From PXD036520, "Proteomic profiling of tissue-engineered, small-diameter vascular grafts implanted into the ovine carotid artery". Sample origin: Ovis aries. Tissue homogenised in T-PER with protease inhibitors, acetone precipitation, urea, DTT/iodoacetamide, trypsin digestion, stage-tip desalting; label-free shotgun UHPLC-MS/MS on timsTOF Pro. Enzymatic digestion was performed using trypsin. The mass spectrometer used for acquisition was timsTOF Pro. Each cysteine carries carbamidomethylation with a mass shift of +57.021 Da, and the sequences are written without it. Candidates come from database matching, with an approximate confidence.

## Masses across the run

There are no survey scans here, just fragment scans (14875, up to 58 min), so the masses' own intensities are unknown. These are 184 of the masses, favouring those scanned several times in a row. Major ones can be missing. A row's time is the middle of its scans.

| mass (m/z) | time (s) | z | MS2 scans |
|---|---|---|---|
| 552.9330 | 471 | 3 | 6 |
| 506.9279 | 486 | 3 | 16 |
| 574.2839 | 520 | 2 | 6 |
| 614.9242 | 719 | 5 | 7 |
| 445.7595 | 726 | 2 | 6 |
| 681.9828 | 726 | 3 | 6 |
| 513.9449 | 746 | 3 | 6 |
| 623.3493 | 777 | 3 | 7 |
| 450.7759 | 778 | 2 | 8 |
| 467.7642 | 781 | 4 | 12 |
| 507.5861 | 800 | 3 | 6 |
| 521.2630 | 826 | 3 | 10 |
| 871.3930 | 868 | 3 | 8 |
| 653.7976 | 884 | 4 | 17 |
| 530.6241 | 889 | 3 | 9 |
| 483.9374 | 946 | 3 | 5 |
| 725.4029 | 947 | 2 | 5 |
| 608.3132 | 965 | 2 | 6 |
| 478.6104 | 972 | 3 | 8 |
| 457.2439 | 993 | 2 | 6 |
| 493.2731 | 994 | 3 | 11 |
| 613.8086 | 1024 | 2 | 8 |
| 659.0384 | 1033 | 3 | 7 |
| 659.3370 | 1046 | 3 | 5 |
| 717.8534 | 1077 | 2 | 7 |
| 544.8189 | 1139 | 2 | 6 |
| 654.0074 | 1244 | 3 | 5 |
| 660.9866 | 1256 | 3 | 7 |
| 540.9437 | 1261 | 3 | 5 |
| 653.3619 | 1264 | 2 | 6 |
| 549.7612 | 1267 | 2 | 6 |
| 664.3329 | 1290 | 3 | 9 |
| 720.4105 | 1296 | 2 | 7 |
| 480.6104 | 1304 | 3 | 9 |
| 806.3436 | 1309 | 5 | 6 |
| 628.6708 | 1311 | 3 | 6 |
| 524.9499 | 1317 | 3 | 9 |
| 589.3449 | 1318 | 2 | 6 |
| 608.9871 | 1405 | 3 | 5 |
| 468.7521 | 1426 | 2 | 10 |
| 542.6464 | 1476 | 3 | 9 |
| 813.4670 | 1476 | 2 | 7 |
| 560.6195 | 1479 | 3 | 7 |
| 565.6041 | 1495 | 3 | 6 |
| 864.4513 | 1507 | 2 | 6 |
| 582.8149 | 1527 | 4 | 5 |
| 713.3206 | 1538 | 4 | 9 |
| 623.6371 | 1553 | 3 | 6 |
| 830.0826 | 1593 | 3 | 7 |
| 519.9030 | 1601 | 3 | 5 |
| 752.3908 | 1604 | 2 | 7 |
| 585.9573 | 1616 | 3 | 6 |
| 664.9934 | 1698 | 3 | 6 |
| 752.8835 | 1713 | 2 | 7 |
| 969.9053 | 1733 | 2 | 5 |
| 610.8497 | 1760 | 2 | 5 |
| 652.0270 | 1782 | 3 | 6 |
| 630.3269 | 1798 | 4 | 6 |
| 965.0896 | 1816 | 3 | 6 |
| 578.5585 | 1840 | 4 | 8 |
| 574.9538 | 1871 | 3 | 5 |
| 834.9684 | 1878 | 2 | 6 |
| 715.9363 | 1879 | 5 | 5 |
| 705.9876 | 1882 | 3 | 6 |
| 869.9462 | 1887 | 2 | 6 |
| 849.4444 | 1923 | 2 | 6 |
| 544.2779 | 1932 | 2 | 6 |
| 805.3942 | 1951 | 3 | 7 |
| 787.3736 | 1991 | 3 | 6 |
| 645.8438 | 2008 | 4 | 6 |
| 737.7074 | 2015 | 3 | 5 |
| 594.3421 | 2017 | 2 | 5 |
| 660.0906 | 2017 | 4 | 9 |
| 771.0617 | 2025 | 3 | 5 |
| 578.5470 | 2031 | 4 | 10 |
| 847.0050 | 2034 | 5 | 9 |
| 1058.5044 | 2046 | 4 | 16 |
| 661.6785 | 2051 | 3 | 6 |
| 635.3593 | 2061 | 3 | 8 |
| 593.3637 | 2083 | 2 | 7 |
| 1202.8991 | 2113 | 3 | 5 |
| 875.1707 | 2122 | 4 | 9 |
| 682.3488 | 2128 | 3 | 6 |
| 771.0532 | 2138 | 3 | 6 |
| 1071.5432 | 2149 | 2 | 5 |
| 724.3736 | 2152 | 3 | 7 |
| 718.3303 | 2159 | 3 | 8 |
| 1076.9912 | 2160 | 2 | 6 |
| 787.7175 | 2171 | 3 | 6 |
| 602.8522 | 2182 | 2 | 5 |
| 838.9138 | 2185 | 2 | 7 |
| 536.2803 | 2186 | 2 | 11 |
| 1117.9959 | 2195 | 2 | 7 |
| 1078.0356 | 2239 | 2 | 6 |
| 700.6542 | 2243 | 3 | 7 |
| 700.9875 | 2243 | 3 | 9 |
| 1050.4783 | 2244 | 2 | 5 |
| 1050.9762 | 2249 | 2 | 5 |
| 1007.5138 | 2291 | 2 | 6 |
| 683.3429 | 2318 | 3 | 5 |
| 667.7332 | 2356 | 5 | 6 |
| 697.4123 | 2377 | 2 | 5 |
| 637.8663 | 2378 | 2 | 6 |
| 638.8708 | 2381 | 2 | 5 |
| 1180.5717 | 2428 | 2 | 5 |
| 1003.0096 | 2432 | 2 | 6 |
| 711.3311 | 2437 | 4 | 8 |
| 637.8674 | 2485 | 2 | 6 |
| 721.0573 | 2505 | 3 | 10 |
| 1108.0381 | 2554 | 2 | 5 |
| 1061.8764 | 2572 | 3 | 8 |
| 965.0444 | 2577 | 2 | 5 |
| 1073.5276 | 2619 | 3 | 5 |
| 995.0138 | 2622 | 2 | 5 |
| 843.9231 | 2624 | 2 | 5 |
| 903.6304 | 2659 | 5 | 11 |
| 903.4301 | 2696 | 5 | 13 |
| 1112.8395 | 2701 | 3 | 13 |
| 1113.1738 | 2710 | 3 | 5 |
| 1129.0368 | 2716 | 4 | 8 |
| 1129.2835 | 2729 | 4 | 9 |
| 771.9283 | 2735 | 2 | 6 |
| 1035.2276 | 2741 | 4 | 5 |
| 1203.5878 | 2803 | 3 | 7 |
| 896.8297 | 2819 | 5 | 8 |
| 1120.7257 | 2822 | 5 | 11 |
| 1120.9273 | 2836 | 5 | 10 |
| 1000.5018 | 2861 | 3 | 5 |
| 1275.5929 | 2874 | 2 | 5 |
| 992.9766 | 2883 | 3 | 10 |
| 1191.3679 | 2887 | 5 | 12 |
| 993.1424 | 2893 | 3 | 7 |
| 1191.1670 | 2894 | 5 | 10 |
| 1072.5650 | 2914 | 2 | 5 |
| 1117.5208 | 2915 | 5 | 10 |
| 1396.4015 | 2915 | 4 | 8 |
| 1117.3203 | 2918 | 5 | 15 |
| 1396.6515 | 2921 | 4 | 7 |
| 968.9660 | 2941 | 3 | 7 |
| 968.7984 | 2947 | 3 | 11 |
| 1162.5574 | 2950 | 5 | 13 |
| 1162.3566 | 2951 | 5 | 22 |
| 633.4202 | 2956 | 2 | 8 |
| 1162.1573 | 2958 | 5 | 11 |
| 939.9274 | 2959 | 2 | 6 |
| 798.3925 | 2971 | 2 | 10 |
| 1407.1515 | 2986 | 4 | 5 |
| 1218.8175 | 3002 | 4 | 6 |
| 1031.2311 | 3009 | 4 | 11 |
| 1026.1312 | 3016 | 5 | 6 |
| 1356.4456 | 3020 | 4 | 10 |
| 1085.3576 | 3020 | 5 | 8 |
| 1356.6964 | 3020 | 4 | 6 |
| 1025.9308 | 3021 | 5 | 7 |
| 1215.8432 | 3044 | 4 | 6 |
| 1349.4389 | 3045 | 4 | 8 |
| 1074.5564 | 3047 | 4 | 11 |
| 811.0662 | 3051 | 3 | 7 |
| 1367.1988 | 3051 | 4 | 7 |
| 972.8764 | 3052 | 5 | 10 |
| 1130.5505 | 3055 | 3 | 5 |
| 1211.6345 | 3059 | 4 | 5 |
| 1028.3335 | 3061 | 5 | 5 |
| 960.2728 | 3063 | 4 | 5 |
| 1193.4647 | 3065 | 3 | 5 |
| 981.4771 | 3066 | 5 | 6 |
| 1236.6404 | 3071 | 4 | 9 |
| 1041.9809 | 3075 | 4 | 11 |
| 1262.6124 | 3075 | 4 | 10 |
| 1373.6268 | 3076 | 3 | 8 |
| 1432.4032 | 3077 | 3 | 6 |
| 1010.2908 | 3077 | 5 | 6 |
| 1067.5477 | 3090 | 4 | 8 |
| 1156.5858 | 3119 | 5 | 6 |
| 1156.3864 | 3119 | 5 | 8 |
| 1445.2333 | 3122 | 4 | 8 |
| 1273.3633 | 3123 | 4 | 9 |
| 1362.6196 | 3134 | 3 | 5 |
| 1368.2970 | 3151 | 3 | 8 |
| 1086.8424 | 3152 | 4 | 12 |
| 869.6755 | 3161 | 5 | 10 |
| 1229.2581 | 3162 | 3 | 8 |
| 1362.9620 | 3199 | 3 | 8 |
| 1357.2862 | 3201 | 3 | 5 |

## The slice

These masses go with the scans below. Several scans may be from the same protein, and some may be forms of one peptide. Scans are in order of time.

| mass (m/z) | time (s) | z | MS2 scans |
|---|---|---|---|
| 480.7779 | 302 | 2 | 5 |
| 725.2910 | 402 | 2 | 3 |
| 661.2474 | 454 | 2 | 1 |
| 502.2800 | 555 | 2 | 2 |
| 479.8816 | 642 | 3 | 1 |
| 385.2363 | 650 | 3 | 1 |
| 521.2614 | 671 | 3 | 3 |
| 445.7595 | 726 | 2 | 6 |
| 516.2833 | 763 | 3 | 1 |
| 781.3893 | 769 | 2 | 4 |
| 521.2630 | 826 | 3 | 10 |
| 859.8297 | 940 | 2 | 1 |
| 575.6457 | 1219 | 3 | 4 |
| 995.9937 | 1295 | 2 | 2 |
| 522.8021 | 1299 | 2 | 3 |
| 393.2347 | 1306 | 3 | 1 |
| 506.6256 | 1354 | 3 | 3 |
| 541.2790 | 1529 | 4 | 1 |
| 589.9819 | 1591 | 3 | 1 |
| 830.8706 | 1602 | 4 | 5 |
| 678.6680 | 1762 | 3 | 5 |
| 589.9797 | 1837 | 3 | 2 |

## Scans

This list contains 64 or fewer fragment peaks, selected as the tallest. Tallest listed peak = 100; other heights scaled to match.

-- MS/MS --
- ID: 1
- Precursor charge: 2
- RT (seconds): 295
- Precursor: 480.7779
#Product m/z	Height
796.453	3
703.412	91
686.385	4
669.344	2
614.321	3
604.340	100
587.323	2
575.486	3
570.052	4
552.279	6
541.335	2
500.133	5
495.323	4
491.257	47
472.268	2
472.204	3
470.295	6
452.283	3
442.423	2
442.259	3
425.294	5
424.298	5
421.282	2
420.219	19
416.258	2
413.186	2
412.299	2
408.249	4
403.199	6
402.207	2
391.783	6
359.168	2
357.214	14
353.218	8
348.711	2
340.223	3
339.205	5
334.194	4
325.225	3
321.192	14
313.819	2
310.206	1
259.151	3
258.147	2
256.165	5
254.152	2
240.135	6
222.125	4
Peak assignments:
y4	420.219
y5 +A	491.257
y6 +L	604.340
y7 +V	703.412
y8++ +K	416.258
b2 +EK	258.147
b3 +V	357.214
b4 +L	470.295
b5 +A	541.335
y4-H2O	402.207
y4-NH3	403.199
y6-NH3	587.323
y7-NH3	686.385
b2-H2O	240.135
b3-H2O	339.205
b4-H2O	452.283
precursor-NH3++	472.268
Top hit: EKVLASSAR (confidence 0.99)
From: Albumin (ALB, P14639)

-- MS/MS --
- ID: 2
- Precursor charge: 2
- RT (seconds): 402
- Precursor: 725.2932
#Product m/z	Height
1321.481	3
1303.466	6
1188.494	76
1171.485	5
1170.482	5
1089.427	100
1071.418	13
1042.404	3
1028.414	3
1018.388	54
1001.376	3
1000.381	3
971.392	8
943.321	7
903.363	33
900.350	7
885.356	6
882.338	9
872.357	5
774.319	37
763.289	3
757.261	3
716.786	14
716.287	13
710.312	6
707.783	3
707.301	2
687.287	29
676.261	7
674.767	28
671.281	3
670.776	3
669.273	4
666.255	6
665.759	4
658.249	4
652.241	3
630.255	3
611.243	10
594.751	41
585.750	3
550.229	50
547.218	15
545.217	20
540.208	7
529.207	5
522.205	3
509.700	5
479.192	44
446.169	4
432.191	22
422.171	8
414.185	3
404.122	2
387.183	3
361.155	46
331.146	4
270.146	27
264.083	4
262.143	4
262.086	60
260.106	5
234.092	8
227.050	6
Peak assignments:
y2 +DK	262.143
y3 +C	422.171
y4 +G	479.192
y5 +A	550.229
y6 +H	687.287
y7 +S	774.319
y8 +E	903.363
y9 +D	1018.388
y9++	509.700
y10 +A	1089.427
y10++	545.217
y11 +V	1188.494
y11++	594.751
y12++ +C	674.767
b2 +TC	262.086
b3 +V	361.155
b4 +A	432.191
b5 +D	547.218
b6 +E	676.261
b7 +S	763.289
b8 +H	900.350
b9 +A	971.392
b10 +G	1028.414
b12 +CD	1303.466
b12++	652.241
y6-H2O	669.273
y8-H2O	885.356
y9-H2O	1000.381
y10-H2O	1071.418
y11-H2O	1170.482
y11-H2O++	585.750
y12-H2O++	665.759
y12-NH3++	666.255
b4-H2O	414.185
b5-H2O	529.207
b6-H2O	658.249
b8-H2O	882.338
a2	234.092
a8	872.357
precursor-H2O++	716.287
int. CV	260.106
int. CVA	331.146
int. AGCD	404.122
int. CVAD	446.169
precursor-H2O++ 13C	716.786
y9-H2O 13C	1001.376
y11-H2O 13C	1171.485
Top hit: TCVADESHAGCDK (confidence 0.99)
From: Albumin (ALB, P14639)

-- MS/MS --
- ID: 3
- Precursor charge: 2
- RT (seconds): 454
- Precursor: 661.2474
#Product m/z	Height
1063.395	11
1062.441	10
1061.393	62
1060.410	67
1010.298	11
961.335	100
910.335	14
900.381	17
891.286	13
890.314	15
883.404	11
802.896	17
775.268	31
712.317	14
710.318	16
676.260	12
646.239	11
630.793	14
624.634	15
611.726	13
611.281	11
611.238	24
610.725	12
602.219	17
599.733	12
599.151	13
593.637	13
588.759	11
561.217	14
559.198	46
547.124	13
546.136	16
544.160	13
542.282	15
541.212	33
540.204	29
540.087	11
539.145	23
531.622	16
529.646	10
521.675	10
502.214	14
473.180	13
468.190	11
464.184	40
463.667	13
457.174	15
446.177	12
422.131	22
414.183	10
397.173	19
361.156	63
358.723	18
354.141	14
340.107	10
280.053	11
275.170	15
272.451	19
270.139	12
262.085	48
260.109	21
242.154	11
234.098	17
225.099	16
Against scan 2, the neutral mass is about 128.09 Da lighter. Shared peaks include that scan's b2, b3 and b6. Shifted by that mass: that scan's y5 to 422.131 (y4 here), y6 to 559.198 (y5 here), y8 to 775.268 (y7 here), y10 to 961.335 (y9 here), y11 to 1060.410 (y10 here).
Peak assignments:
y4	422.131
y5 +H	559.198
y7 +ES	775.268
y9 +AD	961.335
y10 +V	1060.410
y11++ +C	610.725
b2 +TC	262.085
b3 +V	361.156
b6 +ADE	676.260
b4-H2O	414.183
int. ESH	354.141
Top hit: TCVADESHAGCD (confidence 0.99)
From: Albumin (ALB, P14639)

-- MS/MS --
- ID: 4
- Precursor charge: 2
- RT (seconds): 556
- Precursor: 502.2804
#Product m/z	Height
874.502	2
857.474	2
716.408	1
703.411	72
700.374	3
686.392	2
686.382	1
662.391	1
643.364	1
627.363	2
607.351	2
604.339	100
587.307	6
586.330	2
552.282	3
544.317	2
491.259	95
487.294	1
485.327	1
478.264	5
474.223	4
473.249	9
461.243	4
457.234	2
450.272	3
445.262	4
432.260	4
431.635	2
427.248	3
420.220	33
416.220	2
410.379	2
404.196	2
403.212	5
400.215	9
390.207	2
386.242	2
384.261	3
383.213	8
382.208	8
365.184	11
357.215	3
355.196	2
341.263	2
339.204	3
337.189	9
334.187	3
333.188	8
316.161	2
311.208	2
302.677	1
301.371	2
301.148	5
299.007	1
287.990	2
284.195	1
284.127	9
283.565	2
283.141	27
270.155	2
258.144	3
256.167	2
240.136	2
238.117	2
Compared with scan 1, this peptide measures about 43.00 Da heavier. The peaks in common include that scan's y4, y5, y6 and y7. Shifted by that mass: scan 1's b2 to 301.148, b3 to 400.215.
Peak assignments:
y3 +SAR	333.188
y4 +S	420.220
y5 +A	491.259
y6 +L	604.339
y6++	302.677
y7 +V	703.411
y8 +K[Carbamyl]	874.502
b2 +EK[Carbamyl]	301.148
b3 +V	400.215
y3-NH3	316.161
y5-H2O	473.249
y5-NH3	474.223
y6-H2O	586.330
y6-NH3	587.307
y7-NH3	686.382
y8-NH3	857.474
b2-H2O	283.141
b2-NH3	284.127
b3-H2O	382.208
int. VLA	284.195
int. K[Carbamyl]VL	384.261
Top hit: EK[Carbamyl]VLASSAR (confidence 0.70) or [Carbamyl]-EKVLASSAR (confidence 0.15)
The fragments leave the site open.
From: Albumin (ALB, P14639)

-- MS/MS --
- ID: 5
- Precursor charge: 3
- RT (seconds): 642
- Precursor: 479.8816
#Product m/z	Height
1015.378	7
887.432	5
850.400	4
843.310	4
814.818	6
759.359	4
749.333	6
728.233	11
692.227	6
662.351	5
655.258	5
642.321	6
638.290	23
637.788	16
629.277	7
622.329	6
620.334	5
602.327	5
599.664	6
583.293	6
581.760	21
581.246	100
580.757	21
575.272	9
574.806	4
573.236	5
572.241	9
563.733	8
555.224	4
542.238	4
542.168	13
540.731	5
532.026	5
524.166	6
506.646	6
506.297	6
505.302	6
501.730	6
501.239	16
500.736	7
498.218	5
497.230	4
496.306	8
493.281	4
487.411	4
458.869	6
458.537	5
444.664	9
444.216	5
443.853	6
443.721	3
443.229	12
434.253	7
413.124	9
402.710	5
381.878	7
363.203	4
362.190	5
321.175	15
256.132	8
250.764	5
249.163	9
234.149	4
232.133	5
Peak assignments:
y2 +SK	234.149
y3 +S	321.175
y4 +L	434.253
y5 +A	505.302
y6 +D	620.334
y8++ +HQ[Deamidated]	443.721
y9++ +D	501.239
y10++ +C	581.246
y11++ +I	637.788
y6-H2O	602.327
y10-H2O++	572.241
y11-NH3++	629.277
a2	249.163
int. CDH	413.124
int. CDHQ[Deamidated]	542.168
y11++ 13C	638.290
Top hit: YICDHQ[Deamidated]DALSSK (confidence 0.90)
From: Albumin (ALB, P14639)

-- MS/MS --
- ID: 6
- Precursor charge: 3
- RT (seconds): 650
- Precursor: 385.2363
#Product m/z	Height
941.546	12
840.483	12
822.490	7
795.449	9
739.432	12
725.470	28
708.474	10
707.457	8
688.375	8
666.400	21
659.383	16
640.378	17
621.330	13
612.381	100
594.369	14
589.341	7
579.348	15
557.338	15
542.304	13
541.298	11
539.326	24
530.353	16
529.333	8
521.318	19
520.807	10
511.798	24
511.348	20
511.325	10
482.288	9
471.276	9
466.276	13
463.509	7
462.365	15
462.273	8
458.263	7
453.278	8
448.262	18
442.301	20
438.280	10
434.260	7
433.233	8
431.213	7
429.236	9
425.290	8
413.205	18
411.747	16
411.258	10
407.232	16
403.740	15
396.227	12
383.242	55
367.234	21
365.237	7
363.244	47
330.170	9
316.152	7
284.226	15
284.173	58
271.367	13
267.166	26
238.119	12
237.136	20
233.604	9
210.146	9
Peak assignments:
y2 +HK	284.173
y3 +V	383.242
y5 +TK	612.381
y6 +L	725.470
y8 +TD	941.546
y8++	471.276
y9++ +V	520.807
b4	429.236
y5-H2O	594.369
y6-H2O	707.457
y7-H2O	822.490
y7-H2O++	411.747
y8-H2O++	462.273
int. VTD	316.152
int. TDLT	431.213
int. LTKV	442.301
int. DLTK	458.263
int. TKVH	466.276
Top hit: IVTDLTKVHK (confidence 0.50) or LVTDLTKVHK (confidence 0.50)
These differ only by I and L, which have the same mass.
From: Albumin (ALB, P14639)

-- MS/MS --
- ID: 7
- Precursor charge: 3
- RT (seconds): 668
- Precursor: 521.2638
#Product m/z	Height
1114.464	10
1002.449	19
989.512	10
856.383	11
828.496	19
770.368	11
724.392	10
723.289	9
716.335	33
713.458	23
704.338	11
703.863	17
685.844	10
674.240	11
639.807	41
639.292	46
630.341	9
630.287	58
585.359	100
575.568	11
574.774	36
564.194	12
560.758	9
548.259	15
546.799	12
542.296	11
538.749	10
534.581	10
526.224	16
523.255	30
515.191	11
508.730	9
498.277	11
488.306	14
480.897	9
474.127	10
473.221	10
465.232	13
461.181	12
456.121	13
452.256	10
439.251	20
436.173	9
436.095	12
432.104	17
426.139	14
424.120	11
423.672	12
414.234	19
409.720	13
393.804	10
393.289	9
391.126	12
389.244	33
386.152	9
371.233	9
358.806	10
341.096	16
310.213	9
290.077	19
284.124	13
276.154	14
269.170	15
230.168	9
Peak assignments:
y2 +EK	276.154
y4 +VL	488.306
y5 +P	585.359
y6 +K	713.458
y9++ +CCD	574.774
y10++ +E	639.292
b3 +[Carbamyl]-LKE	414.234
y10-H2O++	630.287
int. PVL	310.213
int. CCD	436.095
int. PVLE	439.251
Top hit: [Carbamyl]-LKECCDKPVLEK (confidence 0.60) or LK[Carbamyl]ECCDKPVLEK (confidence 0.25)
The fragments leave the site open.
From: Albumin (ALB, P14639)

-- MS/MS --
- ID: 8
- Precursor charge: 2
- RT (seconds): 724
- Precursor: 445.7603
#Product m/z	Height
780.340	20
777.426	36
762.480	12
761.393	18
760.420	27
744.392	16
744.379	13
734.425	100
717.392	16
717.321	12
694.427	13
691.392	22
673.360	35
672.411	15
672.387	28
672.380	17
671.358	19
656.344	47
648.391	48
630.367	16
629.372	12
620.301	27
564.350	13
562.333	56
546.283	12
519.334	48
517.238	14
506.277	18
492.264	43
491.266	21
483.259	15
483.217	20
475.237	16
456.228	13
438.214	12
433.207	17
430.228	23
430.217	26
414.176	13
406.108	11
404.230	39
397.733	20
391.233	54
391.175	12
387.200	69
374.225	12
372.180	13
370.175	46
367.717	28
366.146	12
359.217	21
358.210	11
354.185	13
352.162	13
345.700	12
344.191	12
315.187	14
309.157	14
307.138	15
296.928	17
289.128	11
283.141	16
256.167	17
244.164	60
Peak assignments:
y2 +PK	244.164
y3 +F	391.233
y4 +K[Carbamyl]	562.333
y5++ +Q	345.700
y6 +S	777.426
b6	744.392
y5-NH3	673.360
b4-NH3	483.259
Top hit: LSQK[Carbamyl]FPK (confidence 0.90)
From: Albumin (ALB, P14639)

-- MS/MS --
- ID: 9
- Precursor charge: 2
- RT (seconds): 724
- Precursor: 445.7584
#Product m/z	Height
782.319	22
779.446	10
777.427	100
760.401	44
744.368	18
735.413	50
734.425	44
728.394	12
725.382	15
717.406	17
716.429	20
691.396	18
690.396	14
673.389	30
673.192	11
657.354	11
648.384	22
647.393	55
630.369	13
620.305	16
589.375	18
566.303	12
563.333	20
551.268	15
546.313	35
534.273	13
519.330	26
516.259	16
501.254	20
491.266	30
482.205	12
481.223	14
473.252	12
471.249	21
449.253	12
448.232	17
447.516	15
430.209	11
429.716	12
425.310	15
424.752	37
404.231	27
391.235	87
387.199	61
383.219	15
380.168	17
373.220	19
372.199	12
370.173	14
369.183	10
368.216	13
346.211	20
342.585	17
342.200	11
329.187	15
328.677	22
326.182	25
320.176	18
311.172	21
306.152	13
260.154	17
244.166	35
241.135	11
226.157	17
Peak assignments:
y2 +PK	244.166
y3 +F	391.235
y4 +K	519.330
y5 +Q	647.393
y6 +S	734.425
y2-H2O	226.157
Top hit: [Carbamyl]-LSQKFPK (confidence 0.80) or LSQK[Carbamyl]FPK (confidence 0.10)
The fragments leave the site open.
From: Albumin (ALB, P14639)

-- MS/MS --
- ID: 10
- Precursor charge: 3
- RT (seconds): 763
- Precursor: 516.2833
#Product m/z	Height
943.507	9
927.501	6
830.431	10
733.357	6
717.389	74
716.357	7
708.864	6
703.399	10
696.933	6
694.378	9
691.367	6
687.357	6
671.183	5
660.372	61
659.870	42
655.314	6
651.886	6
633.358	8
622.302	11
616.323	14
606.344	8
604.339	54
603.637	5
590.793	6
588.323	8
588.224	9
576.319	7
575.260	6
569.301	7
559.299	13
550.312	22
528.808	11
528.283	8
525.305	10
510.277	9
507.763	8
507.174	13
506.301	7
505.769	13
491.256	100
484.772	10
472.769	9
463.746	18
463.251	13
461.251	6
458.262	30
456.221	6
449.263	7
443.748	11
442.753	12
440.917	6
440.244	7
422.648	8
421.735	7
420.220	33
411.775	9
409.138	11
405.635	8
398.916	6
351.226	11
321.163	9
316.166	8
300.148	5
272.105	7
Against scan 1, this peptide measures about 586.29 Da heavier. Shared peaks include that scan's y4, y5, y6 and y7. Shifted by that mass: that scan's b3 to 943.507 (b8 here).
Peak assignments:
y4	420.220
y5 +A	491.256
y6 +L	604.339
y7 +V	703.399
y12++	659.870
y13++ +D	717.389
b8	943.507
b9++ +L	528.808
y3-NH3	316.166
y10-NH3++	550.312
y13-NH3++	708.864
b8-H2O++	463.251
b8-NH3++	463.746
precursor-H2O+++	510.277
y12++ 13C	660.372
Top hit: IDAMREKVLASSAR (confidence 0.90)
From: Albumin (ALB, P14639)

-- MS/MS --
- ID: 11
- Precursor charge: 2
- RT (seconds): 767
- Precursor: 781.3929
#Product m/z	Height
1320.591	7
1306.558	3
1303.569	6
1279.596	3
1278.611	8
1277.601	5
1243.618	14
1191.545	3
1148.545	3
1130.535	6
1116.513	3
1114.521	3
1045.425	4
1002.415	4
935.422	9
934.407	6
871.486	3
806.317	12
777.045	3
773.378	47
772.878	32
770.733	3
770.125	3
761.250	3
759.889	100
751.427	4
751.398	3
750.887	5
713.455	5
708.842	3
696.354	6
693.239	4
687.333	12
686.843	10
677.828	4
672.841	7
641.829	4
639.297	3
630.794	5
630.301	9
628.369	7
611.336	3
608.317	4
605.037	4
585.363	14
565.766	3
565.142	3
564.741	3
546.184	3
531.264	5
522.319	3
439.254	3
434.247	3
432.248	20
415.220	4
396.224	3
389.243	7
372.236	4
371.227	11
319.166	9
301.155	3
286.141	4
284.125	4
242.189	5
Peak assignments: no ion series assigned
Top hit: no peptide assigned

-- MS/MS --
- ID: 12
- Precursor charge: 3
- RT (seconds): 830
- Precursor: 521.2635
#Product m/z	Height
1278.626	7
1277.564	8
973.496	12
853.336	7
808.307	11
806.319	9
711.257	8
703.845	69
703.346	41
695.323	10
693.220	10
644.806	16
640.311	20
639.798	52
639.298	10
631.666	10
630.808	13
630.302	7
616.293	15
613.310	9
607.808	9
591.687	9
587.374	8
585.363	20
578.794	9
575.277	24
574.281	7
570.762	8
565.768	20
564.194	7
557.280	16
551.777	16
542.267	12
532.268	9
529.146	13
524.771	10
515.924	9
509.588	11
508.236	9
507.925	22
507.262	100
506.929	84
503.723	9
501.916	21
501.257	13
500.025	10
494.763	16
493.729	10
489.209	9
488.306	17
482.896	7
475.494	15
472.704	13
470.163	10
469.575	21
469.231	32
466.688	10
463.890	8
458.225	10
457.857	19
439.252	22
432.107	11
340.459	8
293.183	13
Peak assignments: no ion series assigned
Top hit: no confident match

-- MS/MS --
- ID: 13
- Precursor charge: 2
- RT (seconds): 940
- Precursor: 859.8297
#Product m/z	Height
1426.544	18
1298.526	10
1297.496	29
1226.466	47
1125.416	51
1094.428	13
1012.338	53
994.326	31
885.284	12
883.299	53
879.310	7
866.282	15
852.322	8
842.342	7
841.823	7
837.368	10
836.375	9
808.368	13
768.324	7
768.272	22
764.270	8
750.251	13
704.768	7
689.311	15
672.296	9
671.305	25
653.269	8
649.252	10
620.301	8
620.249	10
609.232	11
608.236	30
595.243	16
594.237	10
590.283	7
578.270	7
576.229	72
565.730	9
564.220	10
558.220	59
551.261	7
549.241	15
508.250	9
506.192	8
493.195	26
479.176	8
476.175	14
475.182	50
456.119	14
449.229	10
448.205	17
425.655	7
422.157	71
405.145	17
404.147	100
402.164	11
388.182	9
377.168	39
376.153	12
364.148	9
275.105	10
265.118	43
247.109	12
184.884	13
Peak assignments:
y3 +KDD	377.168
y4 +A	448.205
y5 +C	608.236
y6 +C	768.272
y7 +D	883.299
y8 +E	1012.338
y9 +L	1125.416
y10 +T	1226.466
y11 +A	1297.496
y11++	649.252
y12 +E	1426.544
b3 +EYE	422.157
b4 +A	493.195
b5 +T	594.237
b7 +LE	836.375
y6-H2O	750.251
y7-NH3	866.282
y8-H2O	994.326
y12-H2O++	704.768
b2-H2O	275.105
b3-H2O	404.147
b4-H2O	475.182
b5-H2O	576.229
b6-H2O	689.311
a2	265.118
int. YEA	364.148
Top hit: EYEATLEDCCAKDD (confidence 0.99)
From: a variant or close relative of Albumin (ALB, P14639)

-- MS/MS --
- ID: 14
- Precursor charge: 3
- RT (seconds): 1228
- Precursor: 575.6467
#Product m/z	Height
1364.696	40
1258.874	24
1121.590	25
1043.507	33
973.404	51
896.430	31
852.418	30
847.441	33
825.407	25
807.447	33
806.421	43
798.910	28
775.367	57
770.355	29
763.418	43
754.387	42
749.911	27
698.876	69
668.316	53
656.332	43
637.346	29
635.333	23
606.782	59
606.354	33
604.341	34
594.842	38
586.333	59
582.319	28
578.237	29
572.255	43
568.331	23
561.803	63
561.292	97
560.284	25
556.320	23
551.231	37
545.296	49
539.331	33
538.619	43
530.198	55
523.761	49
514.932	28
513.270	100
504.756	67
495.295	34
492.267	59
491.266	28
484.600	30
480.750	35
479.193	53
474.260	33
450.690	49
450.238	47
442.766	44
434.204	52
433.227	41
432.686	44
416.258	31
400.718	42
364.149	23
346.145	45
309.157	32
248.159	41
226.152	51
Peak assignments:
y2 +TK	248.159
y7	825.407
y8 +A	896.430
y10 +PK	1121.590
y10++	561.292
y12++ +KF	698.876
y14++ +SQ	806.421
b5	604.341
y5-H2O	545.296
y13-NH3++	754.387
b5-H2O	586.333
Top hit: LSQKFPKADFTDVTK (confidence 0.90)
From: Albumin (ALB, P14639)

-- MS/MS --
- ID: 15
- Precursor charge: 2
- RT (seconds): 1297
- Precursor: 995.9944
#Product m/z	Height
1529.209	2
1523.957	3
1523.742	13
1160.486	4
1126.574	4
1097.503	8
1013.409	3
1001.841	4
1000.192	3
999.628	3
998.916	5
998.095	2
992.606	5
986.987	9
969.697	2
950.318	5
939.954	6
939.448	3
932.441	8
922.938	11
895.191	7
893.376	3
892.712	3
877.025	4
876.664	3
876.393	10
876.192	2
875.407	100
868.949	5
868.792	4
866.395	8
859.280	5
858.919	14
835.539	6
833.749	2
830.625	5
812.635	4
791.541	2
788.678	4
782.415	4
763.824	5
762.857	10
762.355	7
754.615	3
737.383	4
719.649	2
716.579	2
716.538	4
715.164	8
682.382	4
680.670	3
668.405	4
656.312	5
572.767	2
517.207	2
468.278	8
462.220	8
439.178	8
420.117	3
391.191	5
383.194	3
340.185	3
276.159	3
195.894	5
Peak assignments:
y2 +EK	276.159
y4 +AD	462.220
y6 +FK	737.383
y9 +CAE	1097.503
y11++ +TL	656.312
y13++ +PD	762.355
y15++ +PE	875.407
y16++ +K	939.448
b4	468.278
b16++	922.938
y15-H2O++	866.395
precursor-H2O++	986.987
y13++ 13C	762.857
y16++ 13C	939.954
Top hit: LKPEPDTLCAEFKADEK (confidence 0.99)
From: Albumin (ALB, P14639)

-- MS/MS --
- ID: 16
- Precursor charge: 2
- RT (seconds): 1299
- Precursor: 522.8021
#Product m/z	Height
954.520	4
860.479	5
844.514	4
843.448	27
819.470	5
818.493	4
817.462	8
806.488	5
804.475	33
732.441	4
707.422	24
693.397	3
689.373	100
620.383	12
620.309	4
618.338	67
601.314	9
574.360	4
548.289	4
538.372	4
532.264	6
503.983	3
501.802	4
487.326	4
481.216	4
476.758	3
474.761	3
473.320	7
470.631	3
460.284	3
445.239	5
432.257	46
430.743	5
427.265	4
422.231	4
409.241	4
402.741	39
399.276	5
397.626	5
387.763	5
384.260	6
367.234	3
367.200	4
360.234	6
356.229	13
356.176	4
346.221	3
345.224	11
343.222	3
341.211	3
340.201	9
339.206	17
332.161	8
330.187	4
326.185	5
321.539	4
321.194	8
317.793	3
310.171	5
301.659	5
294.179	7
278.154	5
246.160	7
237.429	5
Peak assignments:
y2 +AR	246.160
y3 +V	345.224
y4 +S	432.257
y5 +W	618.338
y6 +A	689.373
y7 +K[Carbamyl]	860.479
y7++	430.743
b3 +ALK[Carbamyl]	356.229
b4 +A	427.265
y5-NH3	601.314
y7-NH3	843.448
y7-NH3++	422.231
b3-NH3	339.206
a4	399.276
Top hit: ALK[Carbamyl]AWSVAR (confidence 0.90)
From: Albumin (ALB, P14639)

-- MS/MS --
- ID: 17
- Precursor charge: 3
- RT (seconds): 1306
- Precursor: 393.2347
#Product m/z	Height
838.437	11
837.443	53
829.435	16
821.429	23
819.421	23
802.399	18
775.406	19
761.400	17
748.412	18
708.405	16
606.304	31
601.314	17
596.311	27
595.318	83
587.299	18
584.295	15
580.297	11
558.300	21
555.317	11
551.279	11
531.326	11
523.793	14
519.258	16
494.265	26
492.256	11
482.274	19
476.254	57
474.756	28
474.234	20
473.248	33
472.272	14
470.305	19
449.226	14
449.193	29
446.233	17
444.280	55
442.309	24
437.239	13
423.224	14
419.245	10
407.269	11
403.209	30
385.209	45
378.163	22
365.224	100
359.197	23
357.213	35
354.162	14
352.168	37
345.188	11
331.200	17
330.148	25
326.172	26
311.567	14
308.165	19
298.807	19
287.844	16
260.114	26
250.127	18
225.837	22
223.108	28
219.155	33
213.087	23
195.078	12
Peak assignments:
y3 +FAK	365.224
y4 +E	494.265
y5 +T	595.318
y6 +L	708.405
y7 +E	837.443
b4	470.305
y4-H2O	476.254
b8-NH3++	472.272
a4	442.309
Top hit: LVKELTEFAK (confidence 0.99)
From: Albumin (ALB, P14639)

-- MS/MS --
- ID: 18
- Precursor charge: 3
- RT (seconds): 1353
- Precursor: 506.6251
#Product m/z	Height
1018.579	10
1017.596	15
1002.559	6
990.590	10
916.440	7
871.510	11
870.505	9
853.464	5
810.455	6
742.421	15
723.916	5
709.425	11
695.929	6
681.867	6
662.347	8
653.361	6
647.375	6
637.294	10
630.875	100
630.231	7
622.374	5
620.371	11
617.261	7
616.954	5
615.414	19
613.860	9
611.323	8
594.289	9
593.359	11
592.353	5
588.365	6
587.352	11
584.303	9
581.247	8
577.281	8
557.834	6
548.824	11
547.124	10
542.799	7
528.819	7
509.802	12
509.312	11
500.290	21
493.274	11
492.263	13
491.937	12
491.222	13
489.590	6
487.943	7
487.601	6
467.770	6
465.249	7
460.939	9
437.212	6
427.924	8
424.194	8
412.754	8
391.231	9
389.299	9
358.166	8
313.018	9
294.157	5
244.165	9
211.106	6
Peak assignments:
y2 +PK	244.165
y3 +F	391.231
y5 +QK	647.375
y10++	587.352
y11++ +S	630.875
y12++ +W	723.916
y9-H2O++	528.819
y11-NH3++	622.374
b6-H2O	653.361
b8-H2O	853.464
Top hit: AWSVARLSQKFPK (confidence 0.99)
From: Albumin (ALB, P14639)

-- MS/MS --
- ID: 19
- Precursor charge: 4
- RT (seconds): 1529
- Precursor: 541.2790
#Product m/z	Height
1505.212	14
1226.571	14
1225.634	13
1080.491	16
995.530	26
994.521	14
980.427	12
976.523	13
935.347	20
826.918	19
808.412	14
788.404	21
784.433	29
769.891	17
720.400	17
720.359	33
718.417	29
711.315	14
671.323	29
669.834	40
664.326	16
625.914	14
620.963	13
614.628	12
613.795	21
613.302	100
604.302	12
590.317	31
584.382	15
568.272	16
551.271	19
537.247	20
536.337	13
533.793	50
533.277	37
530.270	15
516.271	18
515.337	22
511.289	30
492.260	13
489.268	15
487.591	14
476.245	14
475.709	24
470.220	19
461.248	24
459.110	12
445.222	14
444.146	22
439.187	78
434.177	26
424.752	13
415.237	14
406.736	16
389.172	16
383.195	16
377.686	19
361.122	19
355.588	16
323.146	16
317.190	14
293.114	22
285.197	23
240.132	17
Peak assignments:
y5	590.317
y6 +K	718.417
y8 +EF	994.521
y9++ +A	533.277
y10++ +C	613.302
y11++ +L	669.834
y12++ +T	720.359
y14+++ +PD	551.271
b2 +[Carbamyl]-LK	285.197
b4 +PE	511.289
y8-H2O	976.523
y10-H2O++	604.302
b9-NH3	1080.491
Top hit: [Carbamyl]-LKPEPDTLCAEFKADEKK (confidence 0.50) or LK[Carbamyl]PEPDTLCAEFKADEKK (confidence 0.35)
The fragments leave the site open.
From: Albumin (ALB, P14639)

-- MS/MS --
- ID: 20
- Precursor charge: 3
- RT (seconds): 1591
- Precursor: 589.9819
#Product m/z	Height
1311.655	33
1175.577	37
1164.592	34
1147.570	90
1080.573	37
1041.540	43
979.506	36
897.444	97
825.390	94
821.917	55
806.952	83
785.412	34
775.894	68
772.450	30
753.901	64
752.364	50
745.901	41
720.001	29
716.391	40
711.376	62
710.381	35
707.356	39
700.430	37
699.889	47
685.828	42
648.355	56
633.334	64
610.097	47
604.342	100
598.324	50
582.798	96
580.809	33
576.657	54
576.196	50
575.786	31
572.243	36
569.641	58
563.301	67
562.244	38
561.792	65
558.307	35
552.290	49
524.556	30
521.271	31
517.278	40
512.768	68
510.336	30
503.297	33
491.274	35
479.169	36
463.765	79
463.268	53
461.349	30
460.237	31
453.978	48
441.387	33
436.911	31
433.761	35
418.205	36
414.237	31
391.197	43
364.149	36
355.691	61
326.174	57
Peak assignments:
y5	563.301
y6 +F	710.381
y6++	355.691
y7 +D	825.390
y10 +PK[Carbamyl]A	1164.592
y10++	582.798
y11 +F	1311.655
b5	604.342
y10-NH3	1147.570
y12-H2O++	711.376
y13-NH3++	775.894
b8-H2O++	463.268
b8-NH3++	463.765
b9-NH3	1041.540
b9-NH3++	521.271
b13-NH3++	752.364
int. DFT	364.149
Top hit: LSQKFPK[Carbamyl]ADFTDVTK (confidence 0.40)
From: Albumin (ALB, P14639), if the peptide is right

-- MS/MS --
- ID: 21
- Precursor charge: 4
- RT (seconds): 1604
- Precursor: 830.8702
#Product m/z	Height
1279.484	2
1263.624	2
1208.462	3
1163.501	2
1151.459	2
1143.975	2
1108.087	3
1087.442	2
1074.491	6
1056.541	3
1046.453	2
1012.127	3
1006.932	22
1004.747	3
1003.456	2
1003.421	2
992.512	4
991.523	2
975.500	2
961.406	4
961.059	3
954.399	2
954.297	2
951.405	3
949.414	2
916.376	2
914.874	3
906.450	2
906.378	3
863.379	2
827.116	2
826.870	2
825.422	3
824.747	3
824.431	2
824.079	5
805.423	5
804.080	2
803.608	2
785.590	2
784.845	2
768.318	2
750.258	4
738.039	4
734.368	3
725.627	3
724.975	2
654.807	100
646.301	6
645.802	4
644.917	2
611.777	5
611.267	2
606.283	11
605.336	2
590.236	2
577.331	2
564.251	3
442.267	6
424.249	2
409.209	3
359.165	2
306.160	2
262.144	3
Peak assignments:
y2 +DK	262.144
y3 +F	409.209
y8	1003.456
y9 +A	1074.491
y10++ +H	606.283
y11++ +P	654.807
y18+++	724.975
y19++ +E	1151.459
y25+++	1003.421
y26++++ +K	784.845
b4	442.267
b5 +Y	605.336
b6 +E	734.368
b7 +A	805.423
b8 +T	906.450
b11 +LED	1263.624
b16++	949.414
b17++ +D	1006.932
y7-H2O	825.422
y11-H2O++	645.802
y11-NH3++	646.301
b4-H2O	424.249
b18-H2O++	1046.453
a5	577.331
Top hit: LAKEYEATLEDCCAKDDPHACYATVFDK (confidence 0.99)
From: a variant or close relative of Albumin (ALB, P14639)

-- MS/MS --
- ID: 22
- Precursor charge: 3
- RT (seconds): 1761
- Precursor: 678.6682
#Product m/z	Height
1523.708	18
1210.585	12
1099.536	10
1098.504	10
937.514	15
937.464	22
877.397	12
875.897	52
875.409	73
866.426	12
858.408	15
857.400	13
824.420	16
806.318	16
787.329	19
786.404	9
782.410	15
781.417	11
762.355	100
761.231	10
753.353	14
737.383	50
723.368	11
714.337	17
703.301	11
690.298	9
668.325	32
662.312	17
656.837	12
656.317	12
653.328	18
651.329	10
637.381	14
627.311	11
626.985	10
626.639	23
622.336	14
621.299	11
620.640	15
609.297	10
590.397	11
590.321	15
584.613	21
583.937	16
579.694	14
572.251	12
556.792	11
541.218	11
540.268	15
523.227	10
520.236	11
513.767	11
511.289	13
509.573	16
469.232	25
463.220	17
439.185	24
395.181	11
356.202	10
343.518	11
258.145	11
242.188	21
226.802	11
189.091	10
Compared with scan 15, this peptide measures about 43.01 Da heavier. The peaks in common include scan 15's y6, y11++, y13++ and y15++. Moved by the same mass: scan 15's b4 to 511.289.
Peak assignments:
y5	590.321
y6 +F	737.383
y7 +E	866.426
y8 +A	937.464
y8++	469.232
y10 +LC	1210.585
y11++ +T	656.317
y13 +PD	1523.708
y13++	762.355
y15++ +PE	875.409
y15+++	583.937
y16+++ +K	626.639
b4	511.289
b6 +PD	723.368
b7 +T	824.420
y2-H2O	258.145
y13-H2O++	753.353
b9-H2O++	540.268
b12-NH3++	714.337
int. PEPD	439.185
Top hit: [Carbamyl]-LKPEPDTLCAEFKADEK (confidence 0.85)
From: Albumin (ALB, P14639)

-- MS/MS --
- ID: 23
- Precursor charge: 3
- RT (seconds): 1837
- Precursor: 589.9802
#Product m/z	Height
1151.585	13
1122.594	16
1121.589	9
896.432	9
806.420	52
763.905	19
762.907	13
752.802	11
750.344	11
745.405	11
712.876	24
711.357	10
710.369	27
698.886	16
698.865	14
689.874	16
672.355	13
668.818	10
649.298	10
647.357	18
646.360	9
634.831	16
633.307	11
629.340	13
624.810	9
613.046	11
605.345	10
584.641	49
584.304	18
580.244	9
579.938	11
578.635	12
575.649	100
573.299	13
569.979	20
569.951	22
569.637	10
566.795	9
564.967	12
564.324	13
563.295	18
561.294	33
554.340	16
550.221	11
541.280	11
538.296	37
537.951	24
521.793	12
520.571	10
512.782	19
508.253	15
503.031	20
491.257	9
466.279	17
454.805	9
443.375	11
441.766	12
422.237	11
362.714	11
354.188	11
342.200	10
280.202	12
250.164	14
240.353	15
Compared with scan 14, this peptide measures about 43.00 Da heavier. Shared peaks include that scan's y8, y10, y10++, y12++ and y14++. Moved by the same mass: scan 14's b5 to 647.357.
Peak assignments:
y5	563.295
y6 +F	710.369
y8 +AD	896.432
y10 +PK	1121.589
y10++	561.294
y11++ +F	634.831
y12++ +K	698.886
y13++ +Q	762.907
y14++ +S	806.420
y14+++	537.951
b5	647.357
b12++	711.357
y12-H2O++	689.874
b5-H2O	629.340
precursor-NH3+++	584.304
Top hit: [Carbamyl]-LSQKFPKADFTDVTK (confidence 0.85)
From: Albumin (ALB, P14639)

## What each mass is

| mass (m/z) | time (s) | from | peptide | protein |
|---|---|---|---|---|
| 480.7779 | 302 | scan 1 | EKVLASSAR | ALB |
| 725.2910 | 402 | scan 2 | TCVADESHAGCDK | ALB |
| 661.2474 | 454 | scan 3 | TCVADESHAGCD | ALB |
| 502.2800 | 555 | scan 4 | EK[Carbamyl]VLASSAR (site uncertain) | ALB |
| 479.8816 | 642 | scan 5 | YICDHQ[Deamidated]DALSSK | ALB |
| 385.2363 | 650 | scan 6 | IVTDLTKVHK (I or L uncertain) | ALB |
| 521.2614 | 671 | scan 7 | [Carbamyl]-LKECCDKPVLEK (site uncertain) | ALB |
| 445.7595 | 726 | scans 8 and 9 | LSQK[Carbamyl]FPK | ALB |
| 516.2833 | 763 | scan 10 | IDAMREKVLASSAR | ALB |
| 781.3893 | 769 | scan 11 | not assigned | - |
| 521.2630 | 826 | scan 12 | not assigned | - |
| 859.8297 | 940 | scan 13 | EYEATLEDCCAKDD | a variant or close relative of ALB |
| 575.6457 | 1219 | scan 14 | LSQKFPKADFTDVTK | ALB |
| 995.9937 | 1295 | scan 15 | LKPEPDTLCAEFKADEK | ALB |
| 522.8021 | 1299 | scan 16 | ALK[Carbamyl]AWSVAR | ALB |
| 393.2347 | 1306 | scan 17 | LVKELTEFAK | ALB |
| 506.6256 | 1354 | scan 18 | AWSVARLSQKFPK | ALB |
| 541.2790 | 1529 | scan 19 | [Carbamyl]-LKPEPDTLCAEFKADEKK (site uncertain) | ALB |
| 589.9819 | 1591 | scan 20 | LSQKFPK[Carbamyl]ADFTDVTK (only a guess) | ALB, if the peptide is right |
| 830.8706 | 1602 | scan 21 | LAKEYEATLEDCCAKDDPHACYATVFDK | a variant or close relative of ALB |
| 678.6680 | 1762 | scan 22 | [Carbamyl]-LKPEPDTLCAEFKADEK | ALB |
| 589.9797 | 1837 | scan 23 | [Carbamyl]-LSQKFPKADFTDVTK | ALB |

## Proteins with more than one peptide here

- Scans 1, 2, 3, 4, 5, 6, 7, 8, 9, 10, 13, 14, 15, 16, 17, 18, 19, 21, 22 and 23: 16 peptides of Albumin (ALB, P14639) or of its close relatives. Scan 20 may belong here too.